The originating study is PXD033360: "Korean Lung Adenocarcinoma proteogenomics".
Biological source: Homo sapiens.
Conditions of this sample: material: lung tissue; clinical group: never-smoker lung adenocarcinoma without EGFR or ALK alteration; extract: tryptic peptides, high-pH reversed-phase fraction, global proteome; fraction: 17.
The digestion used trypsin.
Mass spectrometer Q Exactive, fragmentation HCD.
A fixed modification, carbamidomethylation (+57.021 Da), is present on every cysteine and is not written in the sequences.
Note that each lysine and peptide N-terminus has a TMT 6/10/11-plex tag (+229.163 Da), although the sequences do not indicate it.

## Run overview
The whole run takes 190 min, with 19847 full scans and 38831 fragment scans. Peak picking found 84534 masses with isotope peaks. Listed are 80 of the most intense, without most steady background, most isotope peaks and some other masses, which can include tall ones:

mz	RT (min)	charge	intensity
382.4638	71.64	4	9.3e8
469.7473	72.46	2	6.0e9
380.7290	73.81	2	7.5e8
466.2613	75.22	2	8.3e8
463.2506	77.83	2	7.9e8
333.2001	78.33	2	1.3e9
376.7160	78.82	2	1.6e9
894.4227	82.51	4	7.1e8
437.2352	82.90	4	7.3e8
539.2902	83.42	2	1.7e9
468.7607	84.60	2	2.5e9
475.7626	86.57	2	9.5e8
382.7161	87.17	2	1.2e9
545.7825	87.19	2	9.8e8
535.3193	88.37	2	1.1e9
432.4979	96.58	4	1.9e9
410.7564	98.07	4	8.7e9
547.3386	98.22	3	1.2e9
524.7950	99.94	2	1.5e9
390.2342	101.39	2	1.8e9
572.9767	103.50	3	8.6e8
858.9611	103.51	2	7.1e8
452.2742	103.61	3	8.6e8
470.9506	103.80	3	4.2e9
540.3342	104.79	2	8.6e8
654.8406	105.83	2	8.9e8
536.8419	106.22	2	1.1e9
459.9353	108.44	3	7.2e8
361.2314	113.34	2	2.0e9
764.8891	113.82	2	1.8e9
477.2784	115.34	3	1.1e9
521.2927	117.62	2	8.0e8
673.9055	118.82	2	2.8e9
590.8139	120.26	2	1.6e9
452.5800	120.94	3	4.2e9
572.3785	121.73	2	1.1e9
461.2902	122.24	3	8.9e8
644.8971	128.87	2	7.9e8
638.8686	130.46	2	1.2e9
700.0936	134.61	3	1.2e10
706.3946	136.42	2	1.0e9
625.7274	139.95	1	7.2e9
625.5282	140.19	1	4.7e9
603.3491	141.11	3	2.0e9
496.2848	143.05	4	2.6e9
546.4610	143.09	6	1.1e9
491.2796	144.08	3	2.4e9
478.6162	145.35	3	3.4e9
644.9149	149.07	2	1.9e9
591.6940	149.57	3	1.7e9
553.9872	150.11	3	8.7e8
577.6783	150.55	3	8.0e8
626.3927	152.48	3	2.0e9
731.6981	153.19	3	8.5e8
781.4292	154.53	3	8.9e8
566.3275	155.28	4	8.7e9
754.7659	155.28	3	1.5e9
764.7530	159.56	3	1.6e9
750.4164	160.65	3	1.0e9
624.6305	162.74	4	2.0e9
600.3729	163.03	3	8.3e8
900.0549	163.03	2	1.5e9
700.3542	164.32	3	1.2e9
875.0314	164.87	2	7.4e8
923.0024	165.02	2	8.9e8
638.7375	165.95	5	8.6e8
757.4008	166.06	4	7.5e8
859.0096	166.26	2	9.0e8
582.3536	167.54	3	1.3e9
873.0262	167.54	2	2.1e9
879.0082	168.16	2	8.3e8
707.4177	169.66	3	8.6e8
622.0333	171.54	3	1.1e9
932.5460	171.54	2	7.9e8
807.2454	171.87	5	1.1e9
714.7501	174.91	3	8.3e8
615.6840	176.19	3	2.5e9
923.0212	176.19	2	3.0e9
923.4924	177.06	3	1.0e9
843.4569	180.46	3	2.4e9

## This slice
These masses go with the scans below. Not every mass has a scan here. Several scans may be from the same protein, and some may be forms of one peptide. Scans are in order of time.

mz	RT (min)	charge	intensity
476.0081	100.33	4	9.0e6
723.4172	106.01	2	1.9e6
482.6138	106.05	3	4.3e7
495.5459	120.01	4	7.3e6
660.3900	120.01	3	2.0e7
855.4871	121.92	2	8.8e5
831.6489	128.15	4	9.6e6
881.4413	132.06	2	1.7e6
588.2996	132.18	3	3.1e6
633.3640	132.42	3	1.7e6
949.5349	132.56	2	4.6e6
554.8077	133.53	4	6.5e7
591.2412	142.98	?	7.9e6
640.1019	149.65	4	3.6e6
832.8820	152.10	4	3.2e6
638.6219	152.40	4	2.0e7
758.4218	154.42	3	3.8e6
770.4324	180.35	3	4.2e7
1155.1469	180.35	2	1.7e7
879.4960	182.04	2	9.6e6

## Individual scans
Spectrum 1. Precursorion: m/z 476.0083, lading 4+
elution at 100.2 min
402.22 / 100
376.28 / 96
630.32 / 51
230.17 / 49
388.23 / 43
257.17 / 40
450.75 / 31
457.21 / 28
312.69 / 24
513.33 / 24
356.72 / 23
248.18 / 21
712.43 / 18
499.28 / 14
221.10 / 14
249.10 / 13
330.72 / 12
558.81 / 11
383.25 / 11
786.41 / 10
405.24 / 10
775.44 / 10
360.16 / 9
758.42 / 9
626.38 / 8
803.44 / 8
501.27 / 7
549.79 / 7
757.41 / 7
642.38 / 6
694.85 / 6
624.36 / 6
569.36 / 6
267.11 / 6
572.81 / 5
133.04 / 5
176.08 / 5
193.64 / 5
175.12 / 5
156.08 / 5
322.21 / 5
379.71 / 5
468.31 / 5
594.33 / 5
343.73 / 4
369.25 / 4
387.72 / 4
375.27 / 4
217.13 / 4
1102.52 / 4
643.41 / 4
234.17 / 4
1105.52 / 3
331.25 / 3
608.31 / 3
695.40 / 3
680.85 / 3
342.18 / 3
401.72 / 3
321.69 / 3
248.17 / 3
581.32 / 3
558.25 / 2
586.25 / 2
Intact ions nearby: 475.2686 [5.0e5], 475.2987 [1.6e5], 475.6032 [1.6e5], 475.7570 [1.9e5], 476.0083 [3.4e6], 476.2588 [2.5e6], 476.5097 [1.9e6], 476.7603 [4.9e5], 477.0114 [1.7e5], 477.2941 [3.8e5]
Annotation:
ion	m/z
y(1) +K	376.28
y(2) +H	513.33
y(2)(2+)	257.17
y(3) +E	642.38
y(3)(2+)	321.69
y(4) +D	757.41
y(6)(2+) +PF	501.27
y(7)(2+) +P	549.79
b(1)(2+) +R	193.64
b(4) +VTG	643.41
b(4)(2+)	322.21
b(5) +C	803.44
b(5)(2+)	402.22
b(6)(2+) +P	450.75
b(7)(2+) +P	499.28
b(8)(2+) +F	572.81
b(9)(2+) +D	630.32
b(10)(2+) +E	694.85
y(3)-18	624.36
y(3)-18(2+)	312.69
b(2)-17	468.31
b(2)-18(2+)	234.17
b(3)-17	569.36
b(4)-17	626.38
b(5)-17	786.41
a(5)	775.44
internal EH-18	249.10
internal EH	267.11
internal PPF	342.18
internal PFD	360.16
internal PPFD	457.21
internal PPFDE	586.25
immonium C(cam)	133.04
intact tag	230.17
Top candidate: RVTGCPPFDEHK (very high, 99%)
Protein: von Willebrand factor (VWF, P04275)

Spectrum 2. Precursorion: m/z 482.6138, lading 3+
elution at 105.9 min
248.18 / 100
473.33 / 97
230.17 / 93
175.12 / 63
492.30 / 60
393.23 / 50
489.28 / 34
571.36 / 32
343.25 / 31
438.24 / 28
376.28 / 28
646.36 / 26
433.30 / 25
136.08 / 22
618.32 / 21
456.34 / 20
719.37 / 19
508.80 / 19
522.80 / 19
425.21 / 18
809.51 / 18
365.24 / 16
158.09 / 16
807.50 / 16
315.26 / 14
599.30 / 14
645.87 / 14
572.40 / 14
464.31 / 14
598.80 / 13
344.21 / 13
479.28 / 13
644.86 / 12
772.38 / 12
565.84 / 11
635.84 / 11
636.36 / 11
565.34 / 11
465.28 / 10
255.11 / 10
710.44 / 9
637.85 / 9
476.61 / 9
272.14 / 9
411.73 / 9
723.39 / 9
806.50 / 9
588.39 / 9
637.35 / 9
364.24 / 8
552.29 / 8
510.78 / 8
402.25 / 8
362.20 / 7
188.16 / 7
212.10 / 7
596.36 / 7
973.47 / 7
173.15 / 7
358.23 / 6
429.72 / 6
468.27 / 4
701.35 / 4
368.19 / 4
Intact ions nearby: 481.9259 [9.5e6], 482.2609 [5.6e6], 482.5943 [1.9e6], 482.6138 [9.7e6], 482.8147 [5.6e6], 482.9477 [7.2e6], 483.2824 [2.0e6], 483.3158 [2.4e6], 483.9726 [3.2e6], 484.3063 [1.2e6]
Annotation:
ion	m/z
y(1) +R	175.12
y(3) +LN	402.25
y(4) +S	489.28
y(5) +E	618.32
y(6) +T	719.37
y(7)(2+) +R	438.24
y(9)(2+) +ID	552.29
b(1) +L	343.25
b(2) +I	456.34
b(3) +D	571.36
b(4)(2+) +R	364.24
b(6)(2+) +TE	479.28
b(7)(2+) +S	522.80
b(9)(2+) +LN	636.36
y(1)-17	158.09
y(2)-17	272.14
y(6)-18	701.35
y(7)-17(2+)	429.72
y(8)-17	973.47
b(4)-17	710.44
a(1)	315.26
prec-18(3+)	476.61
intact tag	230.17
Top candidate: LIDRTESLNR (very high, 99%)
Protein: Lymphocyte-specific protein 1 (LSP1, P33241)

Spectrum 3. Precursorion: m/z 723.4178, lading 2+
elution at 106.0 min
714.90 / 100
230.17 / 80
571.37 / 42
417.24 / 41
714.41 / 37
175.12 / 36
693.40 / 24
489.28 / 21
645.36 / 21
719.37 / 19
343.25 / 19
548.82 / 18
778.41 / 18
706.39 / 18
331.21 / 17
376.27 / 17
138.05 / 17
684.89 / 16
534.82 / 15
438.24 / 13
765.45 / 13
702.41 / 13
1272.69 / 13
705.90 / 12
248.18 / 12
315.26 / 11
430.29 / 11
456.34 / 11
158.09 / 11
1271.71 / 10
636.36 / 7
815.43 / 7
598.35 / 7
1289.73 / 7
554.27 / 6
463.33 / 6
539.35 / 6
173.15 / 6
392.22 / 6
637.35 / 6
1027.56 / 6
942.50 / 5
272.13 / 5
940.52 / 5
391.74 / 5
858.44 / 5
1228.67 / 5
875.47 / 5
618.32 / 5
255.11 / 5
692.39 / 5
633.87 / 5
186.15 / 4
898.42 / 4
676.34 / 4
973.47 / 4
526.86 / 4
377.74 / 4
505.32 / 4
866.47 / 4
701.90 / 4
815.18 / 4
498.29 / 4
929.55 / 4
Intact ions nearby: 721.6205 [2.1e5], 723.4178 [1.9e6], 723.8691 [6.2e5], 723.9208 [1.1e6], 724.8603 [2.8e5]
Same neutral mass as scan 2, at another charge and at about the same time. The peaks in common include scan 2's b(2), b(3), b(9)(2+), y(1), y(4), y(5), y(6) and y(7)(2+).
Annotation:
ion	m/z
y(1) +R	175.12
y(4) +SLN	489.28
y(5) +E	618.32
y(6) +T	719.37
y(7) +R	875.47
y(7)(2+)	438.24
b(1) +L	343.25
b(2) +I	456.34
b(3) +D	571.37
b(9)	1271.71
b(9)(2+)	636.36
y(1)-17	158.09
y(2)-17	272.13
y(7)-17	858.44
y(8)-17	973.47
b(6)-17	940.52
b(7)-17	1027.56
a(1)	315.26
prec-18(2+)	714.41
prec-17(2+)	714.90
intact tag	230.17
Top candidate: LIDRTESLNR (very high, 99%)
Protein: Lymphocyte-specific protein 1 (LSP1, P33241)

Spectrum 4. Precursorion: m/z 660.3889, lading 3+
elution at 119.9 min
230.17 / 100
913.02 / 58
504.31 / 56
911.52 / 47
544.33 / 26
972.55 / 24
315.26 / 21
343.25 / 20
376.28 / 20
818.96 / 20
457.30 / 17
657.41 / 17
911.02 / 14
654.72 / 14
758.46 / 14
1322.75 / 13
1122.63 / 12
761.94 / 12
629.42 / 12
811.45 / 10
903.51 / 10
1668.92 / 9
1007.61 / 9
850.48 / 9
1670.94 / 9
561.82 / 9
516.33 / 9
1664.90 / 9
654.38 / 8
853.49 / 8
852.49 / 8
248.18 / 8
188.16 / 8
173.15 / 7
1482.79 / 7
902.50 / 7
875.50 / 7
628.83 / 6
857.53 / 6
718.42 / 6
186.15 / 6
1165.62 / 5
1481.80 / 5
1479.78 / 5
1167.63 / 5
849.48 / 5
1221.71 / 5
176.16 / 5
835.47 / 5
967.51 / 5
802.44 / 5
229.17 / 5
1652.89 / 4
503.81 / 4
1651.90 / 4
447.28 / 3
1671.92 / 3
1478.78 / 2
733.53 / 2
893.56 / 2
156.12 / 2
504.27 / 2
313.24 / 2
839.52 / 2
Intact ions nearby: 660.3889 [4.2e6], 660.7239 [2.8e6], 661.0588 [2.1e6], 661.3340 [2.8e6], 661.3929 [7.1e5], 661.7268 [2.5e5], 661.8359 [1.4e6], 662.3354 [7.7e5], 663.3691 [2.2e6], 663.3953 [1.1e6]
Annotation:
ion	m/z
y(1) +K	376.28
y(2) +K	733.53
y(3) +C	893.56
y(3)(2+)	447.28
y(4) +N	1007.61
y(4)(2+)	504.31
y(5) +D	1122.63
y(5)(2+)	561.82
y(6) +V	1221.71
y(7) +T	1322.75
y(8)(2+) +I	718.42
y(9)(2+) +S	761.94
y(10)(2+) +N	818.96
b(1) +I	343.25
b(2) +N	457.30
b(3) +S	544.33
b(4) +I	657.41
b(5) +T	758.46
b(6) +V	857.53
b(7) +D	972.55
b(10)(2+) +NCK	802.44
b(6)-18	839.52
a(1)	315.26
a(3)	516.33
a(4)	629.42
prec-18(3+)	654.38
prec-17(3+)	654.72
intact tag	230.17
Top candidate: INSITVDNCKK (very high, 99%)
Protein: Adenylyl cyclase-associated protein 1 (CAP1, Q01518)

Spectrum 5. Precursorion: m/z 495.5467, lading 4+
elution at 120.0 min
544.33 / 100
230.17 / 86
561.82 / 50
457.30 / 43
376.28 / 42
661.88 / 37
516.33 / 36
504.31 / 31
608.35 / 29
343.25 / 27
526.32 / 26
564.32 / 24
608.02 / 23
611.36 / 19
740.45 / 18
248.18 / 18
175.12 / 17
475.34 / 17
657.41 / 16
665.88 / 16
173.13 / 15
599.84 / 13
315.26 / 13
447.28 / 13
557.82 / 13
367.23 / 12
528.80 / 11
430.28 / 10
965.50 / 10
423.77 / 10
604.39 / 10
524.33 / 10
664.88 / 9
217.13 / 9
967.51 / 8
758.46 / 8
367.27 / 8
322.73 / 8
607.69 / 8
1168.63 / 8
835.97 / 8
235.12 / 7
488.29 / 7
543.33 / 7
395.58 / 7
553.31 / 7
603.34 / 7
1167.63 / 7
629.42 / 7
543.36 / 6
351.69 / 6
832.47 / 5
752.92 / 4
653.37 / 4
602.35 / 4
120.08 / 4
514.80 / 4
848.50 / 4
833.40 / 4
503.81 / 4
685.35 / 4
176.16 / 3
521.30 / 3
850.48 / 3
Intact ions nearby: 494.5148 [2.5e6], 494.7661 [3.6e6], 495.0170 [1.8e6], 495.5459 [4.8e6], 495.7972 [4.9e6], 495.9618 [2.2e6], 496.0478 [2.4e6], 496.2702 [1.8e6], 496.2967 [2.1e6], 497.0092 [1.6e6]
Same neutral mass as scan 4, at another charge and at about the same time. The peaks in common include that scan's b(2), b(3), b(4), b(5), y(1), y(3)(2+), y(4)(2+) and y(5)(2+).
Annotation:
ion	m/z
y(1) +K	376.28
y(2)(2+) +K	367.27
y(3)(2+) +C	447.28
y(4)(2+) +N	504.31
y(5)(2+) +D	561.82
y(6)(2+) +V	611.36
y(7)(2+) +T	661.88
b(1) +I	343.25
b(2) +N	457.30
b(3) +S	544.33
b(4) +I	657.41
b(5) +T	758.46
y(5)-17(2+)	553.31
y(6)-18(2+)	602.35
y(7)-17(2+)	653.37
b(3)-18	526.32
b(5)-18	740.45
a(1)	315.26
a(3)	516.33
a(4)	629.42
intact tag	230.17
Top candidate: INSITVDNCKK (very high, 99%)
Protein: Adenylyl cyclase-associated protein 1 (CAP1, Q01518)

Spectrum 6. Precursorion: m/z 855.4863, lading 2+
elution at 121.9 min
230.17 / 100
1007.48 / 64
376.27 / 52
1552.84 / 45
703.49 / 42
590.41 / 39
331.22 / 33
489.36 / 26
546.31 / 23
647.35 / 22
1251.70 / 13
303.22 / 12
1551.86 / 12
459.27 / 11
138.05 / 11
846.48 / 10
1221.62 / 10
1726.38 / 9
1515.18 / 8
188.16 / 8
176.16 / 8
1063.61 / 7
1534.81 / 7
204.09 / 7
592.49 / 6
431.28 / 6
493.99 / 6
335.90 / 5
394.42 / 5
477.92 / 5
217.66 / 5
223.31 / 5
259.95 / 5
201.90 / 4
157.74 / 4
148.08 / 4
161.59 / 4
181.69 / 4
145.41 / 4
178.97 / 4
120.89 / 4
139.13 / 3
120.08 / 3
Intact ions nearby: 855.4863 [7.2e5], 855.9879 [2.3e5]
Annotation:
ion	m/z
y(1) +K	376.27
y(2) +L	489.36
y(3) +T	590.41
y(4) +I	703.49
y(8)	1063.61
y(10) +ST	1251.70
b(1) +T	331.22
b(2) +Q	459.27
b(3) +S	546.31
b(4) +T	647.35
b(8)	1007.48
b(10) +IT	1221.62
a(1)	303.22
a(2)	431.28
prec-18(2+)	846.48
intact tag	230.17
Top candidate: TQSTSGTDITLK (very high, 99%)
Protein: Receptor-type tyrosine-protein phosphatase H (PTPRH, Q9HD43)

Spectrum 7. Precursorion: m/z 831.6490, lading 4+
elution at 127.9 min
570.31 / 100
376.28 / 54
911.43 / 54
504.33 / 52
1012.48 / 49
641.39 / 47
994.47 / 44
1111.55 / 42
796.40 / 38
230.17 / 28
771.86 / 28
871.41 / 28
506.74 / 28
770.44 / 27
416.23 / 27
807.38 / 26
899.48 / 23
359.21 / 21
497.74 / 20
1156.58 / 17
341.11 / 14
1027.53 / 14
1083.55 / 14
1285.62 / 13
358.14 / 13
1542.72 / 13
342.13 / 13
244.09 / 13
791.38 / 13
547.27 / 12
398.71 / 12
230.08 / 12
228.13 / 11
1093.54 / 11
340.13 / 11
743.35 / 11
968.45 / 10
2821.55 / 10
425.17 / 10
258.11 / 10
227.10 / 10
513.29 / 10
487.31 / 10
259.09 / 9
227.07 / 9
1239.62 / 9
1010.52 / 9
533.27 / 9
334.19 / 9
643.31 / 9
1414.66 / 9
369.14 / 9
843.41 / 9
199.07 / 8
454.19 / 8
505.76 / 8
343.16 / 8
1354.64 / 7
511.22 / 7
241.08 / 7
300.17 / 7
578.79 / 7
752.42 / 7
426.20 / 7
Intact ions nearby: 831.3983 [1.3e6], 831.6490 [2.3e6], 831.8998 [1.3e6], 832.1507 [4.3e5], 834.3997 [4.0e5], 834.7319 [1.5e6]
Annotation:
ion	m/z
y(1) +K	376.28
y(2) +Q	504.33
y(3) +H	641.39
y(4) +E	770.44
y(5) +E	899.48
y(6) +Q	1027.53
y(7) +E	1156.58
y(7)(2+)	578.79
y(8) +E	1285.62
y(8)(2+)	643.31
y(9) +E	1414.66
y(10)(2+) +A	743.35
y(11) +G	1542.72
y(11)(2+)	771.86
y(12)(2+) +A	807.38
y(14)(2+) +GA	871.41
b(1) +E	359.21
b(2) +G	416.23
b(3) +P	513.29
b(4) +G	570.31
b(6) +PE	796.40
b(7) +D	911.43
b(8) +T	1012.48
b(9) +V	1111.55
b(10) +Q	1239.62
b(11) +D	1354.64
y(2)-17	487.31
y(4)-18	752.42
y(6)-17	1010.52
y(6)-17(2+)	505.76
b(8)-18	994.47
b(9)-18	1093.54
a(9)	1083.55
internal PE	227.10
internal VQ	228.13
internal DN	230.08
internal EE-18	241.08
internal QD	244.09
internal EQ	258.11
internal EE	259.09
internal PED	342.13
internal VQD	343.16
internal QDN	358.14
intact tag	230.17
Top candidate: EGPGPEDTVQDNLGAAGAEEEQEEHQK via the M+1 peak (very high, 99%)
Protein: Lymphocyte-specific protein 1 (LSP1, P33241)

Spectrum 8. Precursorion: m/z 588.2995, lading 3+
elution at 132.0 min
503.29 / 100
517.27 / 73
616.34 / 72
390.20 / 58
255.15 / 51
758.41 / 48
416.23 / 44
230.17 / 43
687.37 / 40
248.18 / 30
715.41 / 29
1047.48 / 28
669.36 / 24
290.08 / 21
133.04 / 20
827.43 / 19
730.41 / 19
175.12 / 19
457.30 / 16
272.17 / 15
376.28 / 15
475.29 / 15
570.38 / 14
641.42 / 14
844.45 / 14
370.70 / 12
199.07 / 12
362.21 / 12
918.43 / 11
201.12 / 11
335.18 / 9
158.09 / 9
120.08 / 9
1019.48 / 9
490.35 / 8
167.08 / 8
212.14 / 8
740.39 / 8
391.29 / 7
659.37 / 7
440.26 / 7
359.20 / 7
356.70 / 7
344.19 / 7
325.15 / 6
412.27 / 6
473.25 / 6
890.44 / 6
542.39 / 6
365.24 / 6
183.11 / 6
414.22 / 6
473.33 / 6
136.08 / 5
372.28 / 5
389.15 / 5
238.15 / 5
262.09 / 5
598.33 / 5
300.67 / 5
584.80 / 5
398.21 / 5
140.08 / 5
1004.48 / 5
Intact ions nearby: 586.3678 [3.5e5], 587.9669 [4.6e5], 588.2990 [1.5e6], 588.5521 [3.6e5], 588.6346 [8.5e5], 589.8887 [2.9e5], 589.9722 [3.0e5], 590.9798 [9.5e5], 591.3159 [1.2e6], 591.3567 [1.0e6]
Annotation:
ion	m/z
y(1) +R	175.12
y(2) +P	272.17
y(3) +S	359.20
y(4) +G	416.23
y(5) +T	517.27
y(6) +V	616.34
y(7) +V	715.41
y(8) +E	844.45
y(9) +C	1004.48
b(1) +C	390.20
b(2) +L	503.29
b(4) +PS	687.37
b(5) +A	758.41
b(6) +C	918.43
b(7) +E	1047.48
y(1)-17	158.09
y(2)-17	255.15
y(4)-18	398.21
y(6)-18	598.33
y(8)-17	827.43
y(8)-17(2+)	414.22
b(4)-18	669.36
b(5)-18	740.39
a(1)	362.21
a(2)	475.29
a(4)	659.37
a(5)	730.41
a(6)	890.44
a(7)	1019.48
internal VT-18	183.11
internal VT	201.12
internal CE-28	262.09
internal CE	290.08
internal CEV	389.15
immonium C(cam)	133.04
intact tag	230.17
Top candidate: CLPSACEVVTGSPR via the M+1 peak (very high, 99%)
Protein: von Willebrand factor (VWF, P04275)

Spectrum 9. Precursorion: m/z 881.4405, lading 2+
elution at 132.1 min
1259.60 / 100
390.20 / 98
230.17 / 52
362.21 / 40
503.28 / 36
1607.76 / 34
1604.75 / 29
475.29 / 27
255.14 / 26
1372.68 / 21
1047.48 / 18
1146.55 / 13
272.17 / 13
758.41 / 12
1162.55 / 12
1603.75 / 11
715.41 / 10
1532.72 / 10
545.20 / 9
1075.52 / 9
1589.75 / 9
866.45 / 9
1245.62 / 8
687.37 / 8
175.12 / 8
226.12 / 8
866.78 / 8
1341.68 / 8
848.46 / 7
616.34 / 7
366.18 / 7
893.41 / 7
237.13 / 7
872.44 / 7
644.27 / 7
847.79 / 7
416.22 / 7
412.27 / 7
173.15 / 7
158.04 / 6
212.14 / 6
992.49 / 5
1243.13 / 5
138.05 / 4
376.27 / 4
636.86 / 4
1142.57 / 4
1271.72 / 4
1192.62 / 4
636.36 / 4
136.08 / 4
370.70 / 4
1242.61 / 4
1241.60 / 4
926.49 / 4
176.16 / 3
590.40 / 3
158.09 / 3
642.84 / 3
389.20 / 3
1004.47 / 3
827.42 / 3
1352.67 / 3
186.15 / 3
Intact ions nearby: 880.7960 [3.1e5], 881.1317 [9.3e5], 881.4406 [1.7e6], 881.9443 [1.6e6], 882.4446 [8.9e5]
Annotation:
ion	m/z
y(1) +R	175.12
y(2) +P	272.17
y(4) +GS	416.22
y(6) +VT	616.34
y(7) +V	715.41
y(9) +CE	1004.47
y(10) +A	1075.52
y(11) +S	1162.55
y(12) +P	1259.60
y(13) +L	1372.68
b(1) +C	390.20
b(2) +L	503.28
b(4) +PS	687.37
b(5) +A	758.41
b(7) +CE	1047.48
b(8) +V	1146.55
b(9) +V	1245.62
y(1)-17	158.09
y(2)-17	255.14
y(8)-17	827.42
y(12)-18	1241.60
a(1)	362.21
a(2)	475.29
prec-18(2+)	872.44
internal PSACE	545.20
internal PSACEV	644.27
intact tag	230.17
Top candidate: CLPSACEVVTGSPR (very high, 99%)
Protein: von Willebrand factor (VWF, P04275)

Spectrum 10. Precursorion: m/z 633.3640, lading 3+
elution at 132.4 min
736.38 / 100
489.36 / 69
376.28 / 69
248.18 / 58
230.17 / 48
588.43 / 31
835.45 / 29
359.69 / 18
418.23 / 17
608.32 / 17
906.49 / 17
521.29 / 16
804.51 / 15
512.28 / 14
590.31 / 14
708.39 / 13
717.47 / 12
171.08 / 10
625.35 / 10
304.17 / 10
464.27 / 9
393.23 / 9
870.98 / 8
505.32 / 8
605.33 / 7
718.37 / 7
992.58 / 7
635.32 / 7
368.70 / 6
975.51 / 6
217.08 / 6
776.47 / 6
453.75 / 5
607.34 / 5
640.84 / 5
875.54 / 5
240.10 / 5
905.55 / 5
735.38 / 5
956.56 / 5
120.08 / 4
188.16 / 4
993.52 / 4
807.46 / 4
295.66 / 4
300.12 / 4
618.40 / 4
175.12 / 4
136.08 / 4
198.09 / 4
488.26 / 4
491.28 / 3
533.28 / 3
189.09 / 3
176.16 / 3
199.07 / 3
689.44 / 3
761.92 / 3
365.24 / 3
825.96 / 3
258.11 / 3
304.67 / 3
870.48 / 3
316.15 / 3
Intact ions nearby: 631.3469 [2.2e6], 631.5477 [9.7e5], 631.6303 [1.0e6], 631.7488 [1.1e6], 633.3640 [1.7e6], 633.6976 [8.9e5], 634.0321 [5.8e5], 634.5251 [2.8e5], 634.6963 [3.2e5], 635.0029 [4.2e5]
Annotation:
ion	m/z
y(1) +K	376.28
y(2) +L	489.36
y(3) +V	588.43
y(4) +E	717.47
y(5) +S	804.51
y(6) +T	905.55
y(7) +S	992.58
b(1) +Y	393.23
b(2) +A	464.27
b(3) +G	521.29
b(4) +S	608.32
b(5) +Q	736.38
b(6) +V	835.45
b(7) +A	906.49
b(8) +S	993.52
b(4)-18	590.31
b(5)-18	718.37
b(8)-18	975.51
a(1)	365.24
a(5)	708.39
a(6)	807.46
internal ST-18	171.08
internal ST	189.09
internal SE-18	199.07
internal SE	217.08
internal SEV	316.15
immonium Y	136.08
intact tag	230.17
Top candidate: YAGSQVASTSEVLK (high, 90%)
Protein: von Willebrand factor (VWF, P04275)

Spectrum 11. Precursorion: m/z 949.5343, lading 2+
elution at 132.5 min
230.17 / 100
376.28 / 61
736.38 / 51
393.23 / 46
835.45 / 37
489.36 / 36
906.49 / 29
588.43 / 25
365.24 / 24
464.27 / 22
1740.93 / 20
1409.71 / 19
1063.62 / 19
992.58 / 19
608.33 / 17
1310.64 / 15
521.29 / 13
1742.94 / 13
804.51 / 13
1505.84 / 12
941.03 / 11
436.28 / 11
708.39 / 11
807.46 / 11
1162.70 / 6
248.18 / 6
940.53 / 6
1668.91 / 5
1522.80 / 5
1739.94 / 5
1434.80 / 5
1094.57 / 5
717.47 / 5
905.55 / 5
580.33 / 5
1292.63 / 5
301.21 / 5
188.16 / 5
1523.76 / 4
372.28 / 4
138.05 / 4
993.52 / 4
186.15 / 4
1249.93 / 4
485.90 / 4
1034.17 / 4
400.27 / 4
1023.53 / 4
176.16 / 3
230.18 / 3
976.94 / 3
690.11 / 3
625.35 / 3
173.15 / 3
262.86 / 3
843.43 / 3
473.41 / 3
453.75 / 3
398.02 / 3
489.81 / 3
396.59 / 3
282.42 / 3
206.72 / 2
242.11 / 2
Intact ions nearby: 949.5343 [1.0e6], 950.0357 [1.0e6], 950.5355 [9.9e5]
The same neutral mass as scan 10, at another charge and at about the same time. Recurring here: scan 10's b(8), y(1), y(2), y(3), y(4), y(5), y(6) and y(7).
Annotation:
ion	m/z
y(1) +K	376.28
y(2) +L	489.36
y(3) +V	588.43
y(4) +E	717.47
y(5) +S	804.51
y(6) +T	905.55
y(7) +S	992.58
y(8) +A	1063.62
y(9) +V	1162.70
y(12) +GSQ	1434.80
y(13) +A	1505.84
b(1) +Y	393.23
b(2) +A	464.27
b(3) +G	521.29
b(4) +S	608.33
b(5) +Q	736.38
b(6) +V	835.45
b(7) +A	906.49
b(8) +S	993.52
b(9) +T	1094.57
b(11) +SE	1310.64
b(12) +V	1409.71
b(13) +L	1522.80
b(11)-18	1292.63
a(1)	365.24
a(2)	436.28
a(4)	580.33
a(5)	708.39
a(6)	807.46
prec-18(2+)	940.53
prec-17(2+)	941.03
intact tag	230.17
Top candidate: YAGSQVASTSEVLK (very high, 99%)
Protein: von Willebrand factor (VWF, P04275)

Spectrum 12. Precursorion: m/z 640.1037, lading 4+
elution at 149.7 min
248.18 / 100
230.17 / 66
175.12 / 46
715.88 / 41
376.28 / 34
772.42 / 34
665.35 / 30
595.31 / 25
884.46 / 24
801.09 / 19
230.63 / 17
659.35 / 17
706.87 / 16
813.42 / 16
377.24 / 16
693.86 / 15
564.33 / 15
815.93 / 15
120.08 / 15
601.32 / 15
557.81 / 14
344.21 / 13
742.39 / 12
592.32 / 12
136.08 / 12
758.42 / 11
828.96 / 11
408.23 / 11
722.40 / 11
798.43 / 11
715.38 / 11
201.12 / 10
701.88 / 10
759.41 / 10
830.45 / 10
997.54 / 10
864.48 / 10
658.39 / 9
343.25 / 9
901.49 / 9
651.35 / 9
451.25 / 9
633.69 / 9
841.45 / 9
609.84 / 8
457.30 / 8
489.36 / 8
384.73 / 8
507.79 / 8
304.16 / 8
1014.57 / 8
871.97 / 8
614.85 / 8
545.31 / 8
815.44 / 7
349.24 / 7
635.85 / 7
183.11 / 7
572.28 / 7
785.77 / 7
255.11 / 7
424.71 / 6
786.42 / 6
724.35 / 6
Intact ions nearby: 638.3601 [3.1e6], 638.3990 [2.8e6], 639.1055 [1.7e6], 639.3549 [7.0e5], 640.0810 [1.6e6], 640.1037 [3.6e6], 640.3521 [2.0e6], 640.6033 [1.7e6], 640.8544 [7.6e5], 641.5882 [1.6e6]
Annotation:
ion	m/z
y(1) +R	175.12
y(2) +E	304.16
y(3)(2+) +R	230.63
y(6) +AVE	759.41
y(7) +A	830.45
y(8) +A	901.49
y(8)(2+)	451.25
y(9) +L	1014.57
y(9)(2+)	507.79
y(10)(2+) +L	564.33
y(11)(2+) +T	614.85
y(13)(2+) +SQ	722.40
y(15)(2+) +GE	815.44
y(16)(2+) +L	871.97
y(17)(3+) +R	633.69
b(1) +N	344.21
b(2) +L	457.30
b(4) +SD	659.35
b(5)(2+) +R	408.23
b(8)(2+) +LGE	557.81
b(9)(2+) +S	601.32
b(10)(2+) +Q	665.35
b(11)(2+) +T	715.88
b(12)(2+) +L	772.42
b(13)(2+) +L	828.96
b(14)(2+) +A	864.48
y(4)-17	572.28
y(6)-17	742.39
y(7)-17	813.42
y(8)-17	884.46
y(9)-17	997.54
b(5)-17	798.43
b(9)-18(2+)	592.32
b(11)-18(2+)	706.87
prec-17(4+)	635.85
internal LS-18	183.11
internal LS	201.12
intact tag	230.17
Top candidate: NLSDRLGESQTLLAAAVERER (very high, 99%)
Protein: TATA element modulatory factor (TMF1, P82094)

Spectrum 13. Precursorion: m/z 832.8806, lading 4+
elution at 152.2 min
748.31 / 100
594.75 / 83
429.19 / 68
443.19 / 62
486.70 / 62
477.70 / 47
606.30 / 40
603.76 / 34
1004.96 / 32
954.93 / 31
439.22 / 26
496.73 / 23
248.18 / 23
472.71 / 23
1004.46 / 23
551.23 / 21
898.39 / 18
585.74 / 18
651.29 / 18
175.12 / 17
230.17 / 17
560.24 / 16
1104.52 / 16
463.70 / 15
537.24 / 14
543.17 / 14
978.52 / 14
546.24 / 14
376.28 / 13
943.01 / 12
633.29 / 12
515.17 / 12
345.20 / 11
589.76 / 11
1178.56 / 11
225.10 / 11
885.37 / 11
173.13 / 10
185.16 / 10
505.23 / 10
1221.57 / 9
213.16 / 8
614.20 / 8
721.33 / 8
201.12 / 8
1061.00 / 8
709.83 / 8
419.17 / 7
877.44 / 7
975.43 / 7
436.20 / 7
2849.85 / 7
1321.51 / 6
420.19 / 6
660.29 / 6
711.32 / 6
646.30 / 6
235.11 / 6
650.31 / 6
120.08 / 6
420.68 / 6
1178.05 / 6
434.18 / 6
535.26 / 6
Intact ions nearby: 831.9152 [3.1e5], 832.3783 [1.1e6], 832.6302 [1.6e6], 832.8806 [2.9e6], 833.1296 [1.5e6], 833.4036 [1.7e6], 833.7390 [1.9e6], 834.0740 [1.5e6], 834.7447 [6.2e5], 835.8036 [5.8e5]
Annotation:
ion	m/z
y(1) +R	175.12
y(3) +CT	436.20
y(4) +V	535.26
y(5) +A	606.30
y(6) +D	721.33
y(7) +R	877.44
y(7)(2+)	439.22
y(8)(2+) +D	496.73
y(10)(2+) +AD	589.76
y(15)(2+)	898.39
y(16)(2+) +I	954.93
y(17)(2+) +V	1004.46
y(18)(2+) +I	1061.00
y(19)(2+) +S	1104.52
y(20)(2+) +F	1178.05
y(21)(2+) +S	1221.57
b(1) +D	345.20
b(2) +C	505.23
b(3) +Q	633.29
b(4) +D	748.31
b(5) +H	885.37
b(5)(2+)	443.19
b(6)(2+) +S	486.70
b(7)(2+) +F	560.24
b(8)(2+) +S	603.76
b(9)(2+) +I	660.29
b(10)(2+) +V	709.83
y(3)-17	419.17
y(8)-17	975.43
y(11)-17	1321.51
b(5)-18(2+)	434.18
b(6)-18(2+)	477.70
b(7)-18(2+)	551.23
b(8)-18(2+)	594.75
b(9)-18(2+)	651.29
internal SI-28	173.13
internal IV-28	185.16
internal SI	201.12
internal IV	213.16
internal HS	225.10
internal SF	235.11
immonium F	120.08
intact tag	230.17
y(17)(2+) 13C	1004.96
y(20)(2+) 13C	1178.56
Top candidate: DCQDHSFSIVIETVQCADDRDAVCTR via the M+2 peak (very high, 99%)
Protein: von Willebrand factor (VWF, P04275)

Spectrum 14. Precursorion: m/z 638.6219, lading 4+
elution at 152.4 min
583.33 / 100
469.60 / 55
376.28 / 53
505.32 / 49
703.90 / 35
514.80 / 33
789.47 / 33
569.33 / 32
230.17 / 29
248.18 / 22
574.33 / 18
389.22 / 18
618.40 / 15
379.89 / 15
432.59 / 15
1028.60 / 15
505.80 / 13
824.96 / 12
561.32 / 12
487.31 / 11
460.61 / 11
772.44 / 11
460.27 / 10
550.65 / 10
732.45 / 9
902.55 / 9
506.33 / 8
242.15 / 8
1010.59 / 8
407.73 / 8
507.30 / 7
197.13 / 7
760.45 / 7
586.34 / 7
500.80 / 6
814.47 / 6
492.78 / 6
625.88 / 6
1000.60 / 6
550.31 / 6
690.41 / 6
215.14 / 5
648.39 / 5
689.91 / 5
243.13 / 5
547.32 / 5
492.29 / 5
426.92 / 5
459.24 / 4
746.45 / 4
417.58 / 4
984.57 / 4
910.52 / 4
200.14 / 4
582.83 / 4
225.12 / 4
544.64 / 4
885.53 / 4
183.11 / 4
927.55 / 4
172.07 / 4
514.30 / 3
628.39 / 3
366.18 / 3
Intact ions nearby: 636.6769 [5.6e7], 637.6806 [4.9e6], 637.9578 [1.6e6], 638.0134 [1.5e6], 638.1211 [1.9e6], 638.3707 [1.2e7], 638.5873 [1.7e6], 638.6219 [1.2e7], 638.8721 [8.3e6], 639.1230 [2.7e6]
Annotation:
ion	m/z
y(1) +K	376.28
y(2) +E	505.32
y(3) +L	618.40
y(4) +N	732.45
y(5) +G	789.47
y(6) +I	902.55
b(5)	814.47
b(5)(2+)	407.73
b(6) +I	927.55
b(7) +T	1028.60
b(7)(2+)	514.80
b(8)(2+) +H	583.33
b(8)(3+)	389.22
b(9)(3+) +L	426.92
b(10)(2+) +Q	703.90
b(10)(3+)	469.60
b(11)(2+) +L	760.45
b(11)(3+)	507.30
b(12)(2+) +E	824.96
b(12)(3+)	550.31
y(2)-18	487.31
y(5)-17	772.44
y(6)-17	885.53
b(6)-17	910.52
b(7)-18	1010.59
b(7)-18(2+)	505.80
b(8)-18(2+)	574.33
a(7)	1000.60
internal GN	172.07
internal IT-18	197.13
internal IT	215.14
internal EI-18	225.12
internal LQ	242.15
internal EI	243.13
internal HLQL	492.29
intact tag	230.17
b(12)(3+) 13C	550.65
Top candidate: LREGEITHLQLEIGNLEK via the M+1 peak (very high, 99%)
Protein: TATA element modulatory factor (TMF1, P82094)

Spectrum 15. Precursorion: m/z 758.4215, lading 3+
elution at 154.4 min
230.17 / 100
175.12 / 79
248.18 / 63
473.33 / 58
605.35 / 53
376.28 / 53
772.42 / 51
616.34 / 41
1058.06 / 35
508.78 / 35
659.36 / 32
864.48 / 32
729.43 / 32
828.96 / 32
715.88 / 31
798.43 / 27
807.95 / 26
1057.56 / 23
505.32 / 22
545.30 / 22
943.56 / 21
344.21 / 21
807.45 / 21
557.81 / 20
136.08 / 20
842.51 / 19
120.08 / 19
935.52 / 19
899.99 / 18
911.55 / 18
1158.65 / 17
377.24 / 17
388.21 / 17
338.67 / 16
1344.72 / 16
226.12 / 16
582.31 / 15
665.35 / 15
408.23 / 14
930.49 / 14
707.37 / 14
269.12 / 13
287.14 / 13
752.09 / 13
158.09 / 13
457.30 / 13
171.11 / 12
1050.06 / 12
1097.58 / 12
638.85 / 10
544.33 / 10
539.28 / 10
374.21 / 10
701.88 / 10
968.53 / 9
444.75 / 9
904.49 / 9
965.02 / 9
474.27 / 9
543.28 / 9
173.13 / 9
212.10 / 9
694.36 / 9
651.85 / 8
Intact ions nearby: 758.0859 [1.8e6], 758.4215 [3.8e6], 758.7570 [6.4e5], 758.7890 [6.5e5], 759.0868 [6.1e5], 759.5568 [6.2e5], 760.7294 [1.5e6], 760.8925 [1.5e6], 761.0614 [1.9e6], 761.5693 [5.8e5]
Annotation:
ion	m/z
y(1) +R	175.12
y(4) +AVE	474.27
y(5) +A	545.30
y(6) +A	616.34
y(7) +L	729.43
y(8) +L	842.51
y(9) +T	943.56
y(11) +SQ	1158.65
y(13) +GE	1344.72
y(15)(2+) +RL	807.45
y(18)(2+) +LSD	965.02
b(1) +N	344.21
b(2) +L	457.30
b(3) +S	544.33
b(4) +D	659.36
b(5)(2+) +R	408.23
b(8)(2+) +LGE	557.81
b(10)(2+) +SQ	665.35
b(11)(2+) +T	715.88
b(12)(2+) +L	772.42
b(13)(2+) +L	828.96
b(14)(2+) +A	864.48
b(15)(2+) +A	899.99
b(16)(2+) +A	935.52
y(1)-17	158.09
y(2)-17	287.14
b(5)-17	798.43
b(7)-17	968.53
b(8)-17	1097.58
b(11)-17(2+)	707.37
prec-18(3+)	752.09
internal LG	171.11
intact tag	230.17
y(15)(2+) 13C	807.95
Top candidate: NLSDRLGESQTLLAAAVER via the M+1 peak (very high, 99%)
Protein: TATA element modulatory factor (TMF1, P82094)

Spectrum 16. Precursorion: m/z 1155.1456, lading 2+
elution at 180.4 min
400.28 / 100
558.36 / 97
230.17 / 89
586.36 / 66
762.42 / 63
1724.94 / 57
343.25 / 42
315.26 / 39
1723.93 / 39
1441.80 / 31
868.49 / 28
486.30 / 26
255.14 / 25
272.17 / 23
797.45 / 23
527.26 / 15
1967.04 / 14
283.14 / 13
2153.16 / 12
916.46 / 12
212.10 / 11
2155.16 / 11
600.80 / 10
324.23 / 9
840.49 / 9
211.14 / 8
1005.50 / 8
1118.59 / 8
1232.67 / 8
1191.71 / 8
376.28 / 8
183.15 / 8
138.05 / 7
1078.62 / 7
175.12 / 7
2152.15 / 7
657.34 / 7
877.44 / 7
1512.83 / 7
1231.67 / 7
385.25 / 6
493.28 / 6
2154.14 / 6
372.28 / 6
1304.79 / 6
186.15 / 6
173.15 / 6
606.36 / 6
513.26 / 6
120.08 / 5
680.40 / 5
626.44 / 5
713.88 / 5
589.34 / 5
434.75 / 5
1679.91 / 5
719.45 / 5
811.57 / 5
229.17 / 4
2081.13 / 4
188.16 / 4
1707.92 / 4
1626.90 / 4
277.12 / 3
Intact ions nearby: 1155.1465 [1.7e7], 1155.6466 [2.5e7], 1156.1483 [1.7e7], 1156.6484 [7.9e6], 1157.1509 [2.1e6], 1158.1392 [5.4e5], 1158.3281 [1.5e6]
Annotation:
ion	m/z
y(1) +R	175.12
y(2) +P	272.17
y(3) +L	385.25
y(4) +T	486.30
y(6) +FE	762.42
y(7) +D	877.44
y(8) +Q	1005.50
y(9) +I	1118.59
y(10) +L	1231.67
y(12) +PI	1441.80
y(13) +A	1512.83
y(15) +PN	1723.93
y(17) +GW	1967.04
b(1) +I	343.25
b(2) +G	400.28
b(3) +W	586.36
b(5) +PN	797.45
b(6) +A	868.49
b(8) +PI	1078.62
b(9) +L	1191.71
b(10) +I	1304.79
y(2)-17	255.14
a(1)	315.26
a(2)	372.28
a(3)	558.36
a(6)	840.49
internal PI-28	183.15
internal PI	211.14
internal PN	212.10
internal FE	277.12
internal PNA	283.14
internal PIL	324.23
internal PNAPI	493.28
internal PNAPIL	606.36
internal PILIQD	680.40
immonium F	120.08
intact tag	230.17
y(10) 13C	1232.67
y(15) 13C	1724.94
Top candidate: IGWPNAPILIQDFETLPR (very high, 99%)
Protein: von Willebrand factor (VWF, P04275)

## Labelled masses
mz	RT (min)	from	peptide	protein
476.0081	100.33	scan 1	RVTGCPPFDEHK	VWF
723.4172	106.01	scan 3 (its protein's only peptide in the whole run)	LIDRTESLNR	LSP1 (rests on one peptide)
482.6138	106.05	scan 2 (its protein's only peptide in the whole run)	LIDRTESLNR	LSP1 (rests on one peptide)
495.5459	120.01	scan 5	INSITVDNCKK	CAP1
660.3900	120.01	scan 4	INSITVDNCKK	CAP1
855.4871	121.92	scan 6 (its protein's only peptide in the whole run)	TQSTSGTDITLK	PTPRH (rests on one peptide)
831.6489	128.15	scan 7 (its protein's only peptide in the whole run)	EGPGPEDTVQDNLGAAGAEEEQEEHQK via the M+1 peak	LSP1 (rests on one peptide)
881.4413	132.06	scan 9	CLPSACEVVTGSPR	VWF
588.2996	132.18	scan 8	CLPSACEVVTGSPR via the M+1 peak	VWF
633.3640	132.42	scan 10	YAGSQVASTSEVLK	VWF
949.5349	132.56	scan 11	YAGSQVASTSEVLK	VWF
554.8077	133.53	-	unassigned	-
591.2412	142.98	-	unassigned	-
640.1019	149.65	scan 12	NLSDRLGESQTLLAAAVERER	TMF1
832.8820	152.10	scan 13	DCQDHSFSIVIETVQCADDRDAVCTR via the M+2 peak	VWF
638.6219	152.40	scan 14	LREGEITHLQLEIGNLEK via the M+1 peak	TMF1
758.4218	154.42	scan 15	NLSDRLGESQTLLAAAVER via the M+1 peak	TMF1
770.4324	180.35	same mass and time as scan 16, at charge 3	IGWPNAPILIQDFETLPR	VWF
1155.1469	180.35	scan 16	IGWPNAPILIQDFETLPR	VWF
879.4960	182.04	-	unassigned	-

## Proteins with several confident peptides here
- Scans 1, 8, 9, 10, 11, 13 and 16: 5 peptides of von Willebrand factor (VWF, P04275). These scans cover residues 417-442, 1349-1362, 1642-1659, 2494-2507 and 2689-2700 of its 2813 residues.
- Scans 2, 3 and 7: 2 peptides of Lymphocyte-specific protein 1 (LSP1, P33241). These scans cover residues 143-169 and 198-207 of its 339 residues.
- Scans 12, 14 and 15: 3 peptides of TATA element modulatory factor (TMF1, P82094). These scans cover residues 795-815 and 995-1012 of its 1093 residues.